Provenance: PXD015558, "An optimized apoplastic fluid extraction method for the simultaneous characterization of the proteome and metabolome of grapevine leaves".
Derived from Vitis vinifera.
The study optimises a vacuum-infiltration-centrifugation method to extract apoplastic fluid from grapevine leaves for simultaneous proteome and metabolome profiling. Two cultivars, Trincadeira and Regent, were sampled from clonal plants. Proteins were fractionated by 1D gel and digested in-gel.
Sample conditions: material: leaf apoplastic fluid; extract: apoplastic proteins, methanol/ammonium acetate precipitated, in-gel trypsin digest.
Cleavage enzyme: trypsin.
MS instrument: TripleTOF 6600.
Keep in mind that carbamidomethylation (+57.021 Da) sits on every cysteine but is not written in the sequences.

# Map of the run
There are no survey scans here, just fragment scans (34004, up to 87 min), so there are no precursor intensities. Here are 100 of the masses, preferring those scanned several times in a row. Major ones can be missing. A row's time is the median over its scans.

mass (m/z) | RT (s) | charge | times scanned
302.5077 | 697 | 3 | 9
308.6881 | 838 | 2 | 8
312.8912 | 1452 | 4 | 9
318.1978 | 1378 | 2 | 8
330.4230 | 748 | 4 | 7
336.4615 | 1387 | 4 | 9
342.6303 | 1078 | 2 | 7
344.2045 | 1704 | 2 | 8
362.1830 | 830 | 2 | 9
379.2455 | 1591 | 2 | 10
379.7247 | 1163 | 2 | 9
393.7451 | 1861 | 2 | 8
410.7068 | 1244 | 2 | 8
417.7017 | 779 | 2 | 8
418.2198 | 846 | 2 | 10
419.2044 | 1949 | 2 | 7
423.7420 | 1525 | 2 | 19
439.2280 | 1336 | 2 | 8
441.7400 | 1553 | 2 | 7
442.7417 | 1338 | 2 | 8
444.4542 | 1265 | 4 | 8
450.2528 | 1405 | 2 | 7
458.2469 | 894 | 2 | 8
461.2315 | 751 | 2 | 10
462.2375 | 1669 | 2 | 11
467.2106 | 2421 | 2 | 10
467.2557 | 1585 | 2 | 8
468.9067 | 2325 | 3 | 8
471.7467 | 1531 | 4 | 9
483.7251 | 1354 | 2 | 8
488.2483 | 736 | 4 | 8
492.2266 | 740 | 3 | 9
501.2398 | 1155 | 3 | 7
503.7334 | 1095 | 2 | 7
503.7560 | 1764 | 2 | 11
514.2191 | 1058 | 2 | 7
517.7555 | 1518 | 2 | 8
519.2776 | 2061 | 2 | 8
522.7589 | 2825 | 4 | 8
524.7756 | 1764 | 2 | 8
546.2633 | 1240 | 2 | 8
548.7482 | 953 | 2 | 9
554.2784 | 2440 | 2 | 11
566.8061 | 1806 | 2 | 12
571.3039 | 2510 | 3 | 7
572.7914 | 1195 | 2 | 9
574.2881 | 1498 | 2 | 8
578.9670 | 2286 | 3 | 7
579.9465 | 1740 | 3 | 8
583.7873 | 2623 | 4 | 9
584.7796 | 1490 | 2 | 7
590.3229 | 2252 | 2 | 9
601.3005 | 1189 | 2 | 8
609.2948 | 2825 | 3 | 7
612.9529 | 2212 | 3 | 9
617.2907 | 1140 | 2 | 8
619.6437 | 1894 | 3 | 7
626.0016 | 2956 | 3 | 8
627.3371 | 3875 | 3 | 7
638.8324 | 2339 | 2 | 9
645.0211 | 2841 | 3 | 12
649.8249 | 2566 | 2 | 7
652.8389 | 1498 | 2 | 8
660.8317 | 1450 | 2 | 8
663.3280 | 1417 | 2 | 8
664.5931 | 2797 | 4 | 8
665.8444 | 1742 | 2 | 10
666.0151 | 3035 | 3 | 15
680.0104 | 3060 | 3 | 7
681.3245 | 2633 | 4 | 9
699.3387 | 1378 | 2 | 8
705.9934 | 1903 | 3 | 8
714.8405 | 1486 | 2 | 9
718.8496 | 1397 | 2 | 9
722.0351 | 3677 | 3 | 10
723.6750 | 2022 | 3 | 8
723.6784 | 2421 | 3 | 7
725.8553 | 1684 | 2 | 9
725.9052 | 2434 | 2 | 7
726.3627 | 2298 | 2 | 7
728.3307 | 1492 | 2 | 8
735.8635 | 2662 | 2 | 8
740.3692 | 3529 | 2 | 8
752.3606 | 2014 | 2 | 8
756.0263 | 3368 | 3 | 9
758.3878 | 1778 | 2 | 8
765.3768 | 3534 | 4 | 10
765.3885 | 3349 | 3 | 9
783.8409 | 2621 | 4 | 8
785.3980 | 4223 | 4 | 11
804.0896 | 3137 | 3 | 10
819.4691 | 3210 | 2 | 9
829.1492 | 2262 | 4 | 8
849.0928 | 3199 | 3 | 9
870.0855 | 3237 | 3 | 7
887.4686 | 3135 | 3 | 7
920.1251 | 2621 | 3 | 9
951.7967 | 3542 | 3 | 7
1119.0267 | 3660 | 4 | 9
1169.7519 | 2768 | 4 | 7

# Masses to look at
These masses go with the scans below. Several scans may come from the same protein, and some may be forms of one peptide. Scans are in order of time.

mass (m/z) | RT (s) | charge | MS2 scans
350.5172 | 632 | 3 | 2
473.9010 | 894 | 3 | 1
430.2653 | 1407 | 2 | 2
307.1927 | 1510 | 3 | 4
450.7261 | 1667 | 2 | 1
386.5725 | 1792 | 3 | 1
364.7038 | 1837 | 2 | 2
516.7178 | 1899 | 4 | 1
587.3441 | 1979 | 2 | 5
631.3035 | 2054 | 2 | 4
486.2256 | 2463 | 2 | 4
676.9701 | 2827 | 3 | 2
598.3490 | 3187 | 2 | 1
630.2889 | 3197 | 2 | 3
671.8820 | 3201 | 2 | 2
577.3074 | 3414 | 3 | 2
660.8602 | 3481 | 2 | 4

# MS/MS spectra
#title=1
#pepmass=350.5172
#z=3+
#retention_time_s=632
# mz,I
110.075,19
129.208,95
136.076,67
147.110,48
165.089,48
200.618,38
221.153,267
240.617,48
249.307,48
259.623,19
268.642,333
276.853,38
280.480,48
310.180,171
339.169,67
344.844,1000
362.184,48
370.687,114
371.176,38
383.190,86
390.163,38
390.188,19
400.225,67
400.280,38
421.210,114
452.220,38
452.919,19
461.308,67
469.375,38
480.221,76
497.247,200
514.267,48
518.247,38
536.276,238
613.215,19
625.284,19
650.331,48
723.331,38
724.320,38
Possible identities:
* KRDNPEYK (40%)
Source protein: lactoylglutathione lyase (VitviT2T_016485, A0ABY9CT75), if the peptide is right
Assigned peaks: 344.844 parent-NH3+++, 268.642 y4++, 536.276 y4, 497.247 b4-NH3, 310.180 y2, 370.687 b6++, 421.210 y3-H2O, 383.190 b3-NH3, 136.076 imm Y, 400.225 b3, 147.110 y1, 362.184 b6-NH3++, 514.267 b4, 650.331 y5, 200.618 b3++, 390.163 PEY internal, 452.220 b7++, 518.247 y4-H2O, 723.331 b6-NH3

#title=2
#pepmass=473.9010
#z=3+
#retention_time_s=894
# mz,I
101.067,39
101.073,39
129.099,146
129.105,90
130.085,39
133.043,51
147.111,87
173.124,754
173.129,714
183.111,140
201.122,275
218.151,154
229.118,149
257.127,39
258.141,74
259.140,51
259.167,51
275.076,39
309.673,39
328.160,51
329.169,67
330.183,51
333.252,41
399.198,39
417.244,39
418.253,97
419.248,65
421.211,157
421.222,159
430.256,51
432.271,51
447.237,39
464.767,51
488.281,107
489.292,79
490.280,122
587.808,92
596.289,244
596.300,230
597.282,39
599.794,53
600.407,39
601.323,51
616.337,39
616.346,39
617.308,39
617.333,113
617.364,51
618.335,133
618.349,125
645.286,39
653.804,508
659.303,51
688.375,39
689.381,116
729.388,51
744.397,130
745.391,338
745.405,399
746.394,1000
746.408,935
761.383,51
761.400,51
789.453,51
Possible identities:
* LDCNQDNKTLAK (90%)
Source protein: Thioredoxin domain-containing protein (VitviT2T_005421, A0ABY9BSX7)
Assigned peaks: 653.804 y11++, 201.122 a2, 596.289 y10++, 218.151 y2, 229.118 b2, 129.099 y1-H2O, 147.111 y1, 133.043 imm C(cam), 432.271 y4, 789.453 y7, 101.067 y2-NH3++, 101.073 imm Q, 130.085 y1-NH3, 645.286 y11-NH3++

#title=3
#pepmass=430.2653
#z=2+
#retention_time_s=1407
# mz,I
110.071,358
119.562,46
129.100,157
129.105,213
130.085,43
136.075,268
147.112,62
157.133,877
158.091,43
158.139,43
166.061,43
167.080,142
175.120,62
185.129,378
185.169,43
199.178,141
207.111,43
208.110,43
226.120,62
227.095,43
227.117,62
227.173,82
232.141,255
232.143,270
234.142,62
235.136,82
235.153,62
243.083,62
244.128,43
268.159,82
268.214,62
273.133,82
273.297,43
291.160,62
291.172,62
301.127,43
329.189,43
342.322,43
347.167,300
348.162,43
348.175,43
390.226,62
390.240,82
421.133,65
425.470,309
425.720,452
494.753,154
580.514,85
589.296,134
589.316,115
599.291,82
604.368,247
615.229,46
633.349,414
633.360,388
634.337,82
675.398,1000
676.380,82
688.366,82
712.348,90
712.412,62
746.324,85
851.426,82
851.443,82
Possible identities:
* AIATIVGSK (90%)
Source protein: Subtilisin-like protease SBT4.14 (SBT4.14_0, A0A438E037)
Assigned peaks: 675.398 y7, 157.133 a2, 185.129 b2, 604.368 y6, 129.100 y1-H2O, 390.240 y4, 147.112 y1, 226.120 VGS-H2O internal, 234.142 y2, 291.172 y3, 130.085 y1-NH3, 158.139 a2 M+1, 244.128 VGS internal, 329.189 y7-H2O++

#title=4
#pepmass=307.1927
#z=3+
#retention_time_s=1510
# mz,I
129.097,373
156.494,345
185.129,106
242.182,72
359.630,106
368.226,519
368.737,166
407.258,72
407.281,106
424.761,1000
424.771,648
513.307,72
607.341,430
Possible identities:
* ALKAEFLK (90%)
Source protein: Aspartyl protease family protein (VvCHDh000056_8, A0A438FES6)
Assigned peaks: 424.761 y7++, 368.226 y6++, 607.341 y5, 185.129 b2, 242.182 y2-H2O, 407.258 y3, 513.307 b5

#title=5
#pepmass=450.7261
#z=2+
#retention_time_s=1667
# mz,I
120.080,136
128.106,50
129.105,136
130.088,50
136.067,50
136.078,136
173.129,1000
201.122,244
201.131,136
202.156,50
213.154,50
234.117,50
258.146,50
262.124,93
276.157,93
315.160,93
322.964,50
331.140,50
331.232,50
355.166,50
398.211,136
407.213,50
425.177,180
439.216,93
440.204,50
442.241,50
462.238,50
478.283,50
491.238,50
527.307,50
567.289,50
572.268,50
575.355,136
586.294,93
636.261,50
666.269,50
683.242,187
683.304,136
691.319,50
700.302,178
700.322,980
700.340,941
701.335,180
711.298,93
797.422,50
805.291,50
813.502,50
Possible identities:
* SINFYEK (99%)
Source protein: lactoylglutathione lyase (VitviT2T_016485, A0ABY9CT75)
Assigned peaks: 173.129 a2, 700.322 y5, 201.122 b2, 425.177 NFY internal, 701.335 y5 M+1, 120.080 imm F, 129.105 y1-H2O, 136.078 imm Y, 398.211 y6-H2O++, 683.304 y5-NH3, 262.124 NF internal, 276.157 y2, 315.160 b3, 439.216 y3, 586.294 y4, 130.088 y1-NH3, 258.146 y2-H2O, 407.213 y6++, 462.238 b4

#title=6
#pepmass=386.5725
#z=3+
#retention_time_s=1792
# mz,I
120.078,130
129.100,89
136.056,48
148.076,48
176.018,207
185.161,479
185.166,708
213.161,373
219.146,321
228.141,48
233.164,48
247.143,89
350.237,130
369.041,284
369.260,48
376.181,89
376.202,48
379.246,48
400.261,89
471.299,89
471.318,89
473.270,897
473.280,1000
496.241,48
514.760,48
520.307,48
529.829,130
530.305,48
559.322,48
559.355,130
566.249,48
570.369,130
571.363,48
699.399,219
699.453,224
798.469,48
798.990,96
Possible identities:
* VIFVEVAKPR (99%)
Source protein: RRM domain-containing protein (VitviT2T_026800, A0ABY9DN10)
Assigned peaks: 473.280 y8++, 185.166 a2, 213.161 b2, 219.146 FV-CO internal, 699.399 y6, 120.078 imm F, 529.829 y9++, 570.369 y5, 247.143 FV internal, 376.181 FVE internal, 400.261 y3, 471.299 y4, 571.363 y5 M+1, 798.469 y7

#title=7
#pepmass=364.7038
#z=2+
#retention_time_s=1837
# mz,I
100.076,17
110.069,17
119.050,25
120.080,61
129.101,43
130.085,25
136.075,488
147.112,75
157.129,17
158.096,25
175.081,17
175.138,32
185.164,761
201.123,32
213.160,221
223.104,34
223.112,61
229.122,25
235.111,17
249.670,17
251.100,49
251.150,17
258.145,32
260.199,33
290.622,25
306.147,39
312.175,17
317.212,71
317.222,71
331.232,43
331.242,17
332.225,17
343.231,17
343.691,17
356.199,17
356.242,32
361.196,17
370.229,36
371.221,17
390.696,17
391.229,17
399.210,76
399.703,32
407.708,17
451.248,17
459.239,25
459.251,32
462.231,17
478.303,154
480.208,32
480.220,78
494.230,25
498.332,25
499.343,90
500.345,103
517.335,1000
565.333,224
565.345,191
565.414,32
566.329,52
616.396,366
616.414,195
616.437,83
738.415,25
Possible identities: no confident match

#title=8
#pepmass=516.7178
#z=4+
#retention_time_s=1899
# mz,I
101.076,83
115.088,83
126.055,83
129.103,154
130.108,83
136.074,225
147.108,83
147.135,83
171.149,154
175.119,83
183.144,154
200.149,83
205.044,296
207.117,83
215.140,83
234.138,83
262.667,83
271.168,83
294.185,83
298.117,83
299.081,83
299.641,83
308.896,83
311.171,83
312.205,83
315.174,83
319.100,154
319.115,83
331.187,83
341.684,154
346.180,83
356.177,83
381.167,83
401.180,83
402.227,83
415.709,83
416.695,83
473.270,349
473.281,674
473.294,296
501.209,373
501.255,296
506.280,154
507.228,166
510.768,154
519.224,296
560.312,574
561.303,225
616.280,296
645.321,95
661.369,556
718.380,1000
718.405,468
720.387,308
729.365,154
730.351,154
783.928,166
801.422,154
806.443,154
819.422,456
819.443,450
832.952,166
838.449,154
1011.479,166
Possible identities: no confident match

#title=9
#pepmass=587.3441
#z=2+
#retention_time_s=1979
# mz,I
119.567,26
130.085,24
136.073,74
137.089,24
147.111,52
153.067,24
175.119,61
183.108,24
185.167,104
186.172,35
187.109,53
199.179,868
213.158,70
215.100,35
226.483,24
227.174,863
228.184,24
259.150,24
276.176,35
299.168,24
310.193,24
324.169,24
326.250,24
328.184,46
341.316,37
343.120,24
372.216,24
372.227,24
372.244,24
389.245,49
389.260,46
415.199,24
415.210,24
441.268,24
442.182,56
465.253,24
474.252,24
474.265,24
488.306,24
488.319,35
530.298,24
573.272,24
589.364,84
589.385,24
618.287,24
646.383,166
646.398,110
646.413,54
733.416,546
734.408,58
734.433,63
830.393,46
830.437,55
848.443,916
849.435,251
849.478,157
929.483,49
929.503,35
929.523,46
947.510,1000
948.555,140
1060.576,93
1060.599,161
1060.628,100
Possible identities:
* ILVDSGTVITR (99%)
Source protein: Aspartyl protease family protein (VvCHDh000056_8, A0A438FES6)
Assigned peaks: 947.510 y9, 848.443 y8, 199.179 a2, 227.174 b2, 733.416 y7, 849.435 y8 M+1, 646.383 y6, 1060.599 y10, 185.167 LV-CO internal, 589.364 y5, 213.158 LV internal, 175.119 y1, 734.408 y7 M+1, 830.437 y8-H2O, 187.109 VD-CO internal, 389.245 y3, 328.184 LVD internal, 186.172 LV-CO internal M+1, 215.100 VD internal, 488.319 y4, 929.503 y9-H2O, 326.250 b3, 372.227 y3-NH3, 415.210 LVDS internal, 441.268 b4, 465.253 y9-H2O++, 474.265 y9++

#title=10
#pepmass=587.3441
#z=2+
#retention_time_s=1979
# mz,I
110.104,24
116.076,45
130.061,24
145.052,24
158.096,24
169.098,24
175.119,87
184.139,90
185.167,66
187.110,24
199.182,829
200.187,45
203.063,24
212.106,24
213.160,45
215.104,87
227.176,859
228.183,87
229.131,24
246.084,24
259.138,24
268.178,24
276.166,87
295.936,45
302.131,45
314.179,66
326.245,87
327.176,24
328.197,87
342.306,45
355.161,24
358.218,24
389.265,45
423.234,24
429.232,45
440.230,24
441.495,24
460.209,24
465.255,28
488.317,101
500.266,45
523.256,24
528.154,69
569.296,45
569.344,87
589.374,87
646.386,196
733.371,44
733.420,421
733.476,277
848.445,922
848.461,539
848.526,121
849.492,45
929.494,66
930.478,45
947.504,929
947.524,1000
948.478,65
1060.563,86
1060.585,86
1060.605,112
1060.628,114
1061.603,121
The same precursor as scan 9 and at about the same time. Recurring here: scan 9's y1, y4, y5, y6, y7, y8, y9 and y10.
Possible identities:
* ILVDSGTVITR (99%)
Source protein: Aspartyl protease family protein (VvCHDh000056_8, A0A438FES6)
Assigned peaks: 947.524 y9, 848.445 y8, 227.176 b2, 199.182 a2, 733.420 y7, 646.386 y6, 1061.603 y10 M+1, 1060.605 y10, 488.317 y4, 175.119 y1, 215.104 VD internal, 228.183 b2 M+1, 276.166 y2, 326.245 b3, 589.374 y5, 185.167 LV-CO internal, 929.494 y9-H2O, 200.187 a2 M+1, 213.160 LV internal, 302.131 VDS internal, 930.478 y9-NH3, 465.255 y9-H2O++, 158.096 y1-NH3, 187.110 VD-CO internal, 203.063 DS internal, 259.138 y2-NH3, 358.218 y7-H2O++

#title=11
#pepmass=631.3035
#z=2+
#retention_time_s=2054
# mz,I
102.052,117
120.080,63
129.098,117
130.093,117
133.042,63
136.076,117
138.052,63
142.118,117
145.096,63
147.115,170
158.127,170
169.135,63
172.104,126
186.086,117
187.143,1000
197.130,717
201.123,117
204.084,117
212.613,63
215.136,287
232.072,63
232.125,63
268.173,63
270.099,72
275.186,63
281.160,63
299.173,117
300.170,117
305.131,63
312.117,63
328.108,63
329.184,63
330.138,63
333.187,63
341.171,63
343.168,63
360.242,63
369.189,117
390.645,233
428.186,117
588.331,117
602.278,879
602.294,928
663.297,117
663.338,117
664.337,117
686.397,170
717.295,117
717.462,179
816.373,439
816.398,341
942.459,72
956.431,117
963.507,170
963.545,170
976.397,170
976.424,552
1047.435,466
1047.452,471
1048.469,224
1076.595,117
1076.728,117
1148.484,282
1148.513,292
Possible identities:
* ITACVDPDGWK (90%)
Source protein: lactoylglutathione lyase (VitviT2T_016485, A0ABY9CT75)
Assigned peaks: 187.143 a2, 602.294 y5, 197.130 b2-H2O, 976.424 y8, 1047.452 y9, 816.398 y7, 1148.513 y10, 215.136 b2, 1048.469 y9 M+1, 147.115 y1, 204.084 AC-CO internal, 428.186 b4-H2O, 717.295 y6, 133.042 imm C(cam), 232.072 AC internal, 268.173 b3-H2O, 333.187 y2

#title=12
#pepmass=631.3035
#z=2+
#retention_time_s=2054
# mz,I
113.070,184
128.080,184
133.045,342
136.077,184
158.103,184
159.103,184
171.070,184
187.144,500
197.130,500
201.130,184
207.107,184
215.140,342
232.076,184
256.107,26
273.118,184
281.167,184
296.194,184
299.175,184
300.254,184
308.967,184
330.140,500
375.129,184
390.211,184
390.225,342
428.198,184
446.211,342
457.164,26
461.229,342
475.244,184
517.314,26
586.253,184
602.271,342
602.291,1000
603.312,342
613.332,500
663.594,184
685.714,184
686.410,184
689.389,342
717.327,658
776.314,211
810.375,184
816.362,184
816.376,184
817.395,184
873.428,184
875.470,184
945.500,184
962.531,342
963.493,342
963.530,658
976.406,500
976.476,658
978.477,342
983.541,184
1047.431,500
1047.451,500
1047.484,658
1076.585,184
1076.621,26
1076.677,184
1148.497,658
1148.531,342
The same precursor as scan 11 and at about the same time. The peaks in common include scan 11's b2, y5, y8, y9 and y10.
Possible identities:
* ITACVDPDGWK (90%)
Source protein: lactoylglutathione lyase (VitviT2T_016485, A0ABY9CT75)
Assigned peaks: 602.291 y5, 717.327 y6, 1148.497 y10, 187.144 a2, 197.130 b2-H2O, 976.406 y8, 1047.451 y9, 133.045 imm C(cam), 215.140 b2, 446.211 b4, 375.129 CVD internal, 390.211 y3, 428.198 b4-H2O, 816.376 y7

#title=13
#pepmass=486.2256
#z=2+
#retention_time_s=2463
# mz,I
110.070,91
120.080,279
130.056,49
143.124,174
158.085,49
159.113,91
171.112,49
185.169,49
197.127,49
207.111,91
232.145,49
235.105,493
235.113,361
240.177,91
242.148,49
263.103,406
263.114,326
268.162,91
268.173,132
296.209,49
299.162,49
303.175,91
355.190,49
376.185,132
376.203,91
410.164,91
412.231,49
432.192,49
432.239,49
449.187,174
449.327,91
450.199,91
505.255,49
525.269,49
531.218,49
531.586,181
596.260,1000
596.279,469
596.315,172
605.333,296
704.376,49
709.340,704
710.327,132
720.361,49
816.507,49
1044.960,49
Possible identities:
* DFIFGCGR (80%)
Source protein: Aspartyl protease family protein (VvCHDh000056_8, A0A438FES6), if the peptide is right
Assigned peaks: 596.260 y5, 709.340 y6, 235.105 a2, 263.103 b2, 120.080 imm F, 449.187 y4, 376.185 b3, 232.145 y2, 505.255 b4-H2O

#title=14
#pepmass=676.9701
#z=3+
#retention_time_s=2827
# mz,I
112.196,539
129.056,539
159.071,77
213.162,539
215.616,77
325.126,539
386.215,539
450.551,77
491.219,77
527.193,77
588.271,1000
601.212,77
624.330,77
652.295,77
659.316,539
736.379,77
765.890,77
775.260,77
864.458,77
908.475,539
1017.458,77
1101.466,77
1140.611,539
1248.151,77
Possible identities: no peptide assigned

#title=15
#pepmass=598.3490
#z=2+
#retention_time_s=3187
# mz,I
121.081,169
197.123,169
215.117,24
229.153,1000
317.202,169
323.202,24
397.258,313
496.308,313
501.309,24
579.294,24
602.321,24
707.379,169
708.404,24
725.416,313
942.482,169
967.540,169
Possible identities:
* SPIVVTQIEPL (90%)
Source protein: Subtilisin-like protease SBT1.6 (VitviT2T_003110, A0ABY9BKV1)
Assigned peaks: 229.153 y2, 496.308 b5, 725.416 b7, 967.540 b9

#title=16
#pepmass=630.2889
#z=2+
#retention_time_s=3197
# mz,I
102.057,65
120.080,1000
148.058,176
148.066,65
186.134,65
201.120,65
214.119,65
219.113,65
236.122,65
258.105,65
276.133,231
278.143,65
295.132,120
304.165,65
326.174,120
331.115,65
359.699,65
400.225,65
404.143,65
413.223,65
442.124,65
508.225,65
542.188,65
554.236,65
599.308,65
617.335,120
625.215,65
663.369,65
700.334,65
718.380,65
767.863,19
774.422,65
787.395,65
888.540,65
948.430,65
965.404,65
Possible identities:
* VGFALETCSFE (99%)
Source protein: Aspartyl protease family protein (VvCHDh000056_8, A0A438FES6)
Assigned peaks: 120.080 imm F, 276.133 GFA internal, 148.058 y1, 295.132 y2, 617.335 b6, 102.057 imm E, 219.113 FA internal, 304.165 b3, 542.188 y4, 599.308 b6-H2O, 625.215 y5-H2O, 718.380 b7, 965.404 b9

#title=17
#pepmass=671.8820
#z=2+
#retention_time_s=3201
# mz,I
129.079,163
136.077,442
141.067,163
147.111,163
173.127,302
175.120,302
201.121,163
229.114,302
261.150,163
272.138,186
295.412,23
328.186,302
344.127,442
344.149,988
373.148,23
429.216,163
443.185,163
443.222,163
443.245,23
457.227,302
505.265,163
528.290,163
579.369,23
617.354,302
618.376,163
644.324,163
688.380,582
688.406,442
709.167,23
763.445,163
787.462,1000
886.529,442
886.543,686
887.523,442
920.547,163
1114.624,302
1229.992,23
Possible identities:
* LDDLVVAIETVR (95%)
Source protein: Thioredoxin domain-containing protein (VitviT2T_005421, A0ABY9BSX7)
Assigned peaks: 787.462 y7, 344.149 b3, 688.406 y6, 886.529 y8, 887.523 y8 M+1, 175.120 y1, 229.114 b2, 328.186 DLV internal, 457.227 b4, 617.354 y5, 1114.624 y10, 201.121 a2, 443.245 IETV internal

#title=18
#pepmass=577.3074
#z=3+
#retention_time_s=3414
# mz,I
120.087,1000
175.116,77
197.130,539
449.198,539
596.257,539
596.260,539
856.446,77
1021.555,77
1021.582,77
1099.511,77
Possible identities:
* FGTILVKDFIFGCGR (90%)
Source protein: Aspartyl protease family protein (VvCHDh000056_8, A0A438FES6)
Assigned peaks: 449.198 y4, 596.260 y5, 175.116 y1, 856.446 y7, 1021.582 b9, 1099.511 y9

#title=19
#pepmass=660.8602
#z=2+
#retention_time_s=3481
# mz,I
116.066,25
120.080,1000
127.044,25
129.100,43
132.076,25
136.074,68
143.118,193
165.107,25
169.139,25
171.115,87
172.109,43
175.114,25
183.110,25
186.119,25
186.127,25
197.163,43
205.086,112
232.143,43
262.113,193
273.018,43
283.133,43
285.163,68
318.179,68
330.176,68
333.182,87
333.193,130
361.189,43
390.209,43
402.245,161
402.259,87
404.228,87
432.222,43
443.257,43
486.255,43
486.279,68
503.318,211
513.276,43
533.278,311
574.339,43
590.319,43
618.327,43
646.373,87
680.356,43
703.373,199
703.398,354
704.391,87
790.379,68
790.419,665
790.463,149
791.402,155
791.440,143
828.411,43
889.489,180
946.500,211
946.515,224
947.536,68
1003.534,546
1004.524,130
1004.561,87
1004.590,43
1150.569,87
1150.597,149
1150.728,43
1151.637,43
Possible identities:
* GLFGGVSGLMGLGR (99%)
Source protein: Aspartyl protease family protein (VvCHDh000056_8, A0A438FES6)
Assigned peaks: 120.080 imm F, 790.419 y8, 1003.534 y11, 703.398 y7, 533.278 y5, 946.515 y10, 143.118 a2, 889.489 y9, 402.245 y4, 1150.597 y12, 1004.524 y11 M+1, 171.115 b2, 404.228 a5, 646.373 y6, 704.391 y7 M+1, 318.179 b3, 232.143 y2, 361.189 FGGV internal, 432.222 b5, 513.276 b6-H2O, 618.327 b7, 175.114 y1

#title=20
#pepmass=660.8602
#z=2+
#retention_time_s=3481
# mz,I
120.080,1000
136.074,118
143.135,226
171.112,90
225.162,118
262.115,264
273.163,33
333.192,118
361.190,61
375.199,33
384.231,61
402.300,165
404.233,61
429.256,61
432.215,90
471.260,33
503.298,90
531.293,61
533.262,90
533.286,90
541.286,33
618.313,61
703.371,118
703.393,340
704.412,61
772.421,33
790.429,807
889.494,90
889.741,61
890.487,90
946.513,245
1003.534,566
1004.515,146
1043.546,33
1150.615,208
The same precursor as scan 19 and at about the same time. Shared peaks include scan 19's b7, y5, y7, y8, y9, y10, y11 and y12.
Possible identities:
* GLFGGVSGLMGLGR (99%)
Source protein: Aspartyl protease family protein (VvCHDh000056_8, A0A438FES6)
Assigned peaks: 120.080 imm F, 790.429 y8, 1003.534 y11, 703.393 y7, 262.115 FGG internal, 946.513 y10, 1150.615 y12, 171.112 b2, 432.215 b5, 503.298 a6, 533.286 y5, 889.494 y9, 890.487 y9 M+1, 361.190 FGGV internal, 384.231 y4-H2O, 404.233 a5, 531.293 b6, 618.313 b7, 375.199 b4, 772.421 y8-H2O

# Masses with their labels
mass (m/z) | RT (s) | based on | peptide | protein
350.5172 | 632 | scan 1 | KRDNPEYK (only a guess) | lactoylglutathione lyase (A0ABY9CT75), if the peptide is right
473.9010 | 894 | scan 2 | LDCNQDNKTLAK | Thioredoxin domain-containing protein (A0ABY9BSX7)
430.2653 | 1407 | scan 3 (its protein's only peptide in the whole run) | AIATIVGSK | Subtilisin-like protease SBT4.14 (A0A438E037) (rests on one peptide)
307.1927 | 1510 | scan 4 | ALKAEFLK | Aspartyl protease family protein (A0A438FES6)
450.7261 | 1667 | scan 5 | SINFYEK | lactoylglutathione lyase (A0ABY9CT75)
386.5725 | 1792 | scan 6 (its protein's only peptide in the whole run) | VIFVEVAKPR | RRM domain-containing protein (A0ABY9DN10) (rests on one peptide)
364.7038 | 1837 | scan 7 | not assigned | -
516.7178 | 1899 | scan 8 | not assigned | -
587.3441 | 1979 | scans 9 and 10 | ILVDSGTVITR | Aspartyl protease family protein (A0A438FES6)
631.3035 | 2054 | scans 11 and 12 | ITACVDPDGWK | lactoylglutathione lyase (A0ABY9CT75)
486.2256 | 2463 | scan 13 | DFIFGCGR (uncertain) | Aspartyl protease family protein (A0A438FES6), if the peptide is right
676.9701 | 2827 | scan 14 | not assigned | -
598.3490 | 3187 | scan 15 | SPIVVTQIEPL | Subtilisin-like protease SBT1.6 (A0ABY9BKV1)
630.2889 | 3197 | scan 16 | VGFALETCSFE | Aspartyl protease family protein (A0A438FES6)
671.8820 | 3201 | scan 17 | LDDLVVAIETVR | Thioredoxin domain-containing protein (A0ABY9BSX7)
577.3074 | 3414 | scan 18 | FGTILVKDFIFGCGR | Aspartyl protease family protein (A0A438FES6)
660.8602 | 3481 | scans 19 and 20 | GLFGGVSGLMGLGR | Aspartyl protease family protein (A0A438FES6)

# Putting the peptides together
- Scans 2 and 17: 2 peptides of Thioredoxin domain-containing protein (VitviT2T_005421, A0ABY9BSX7). These scans cover residues 121-132 and 159-170 of its 172 residues.
- Scans 4, 9, 10, 16, 18, 19 and 20: 5 peptides of Aspartyl protease family protein (VvCHDh000056_8, A0A438FES6). These scans cover residues 276-290, 294-307, 393-403, 411-418 and 512-522 of its 522 residues. Scan 13 may belong here too.
- Scans 5, 11 and 12: 2 peptides of lactoylglutathione lyase (VitviT2T_016485, A0ABY9CT75). These scans cover residues 244-250 and 338-348 of its 362 residues. Scan 1 may belong here too.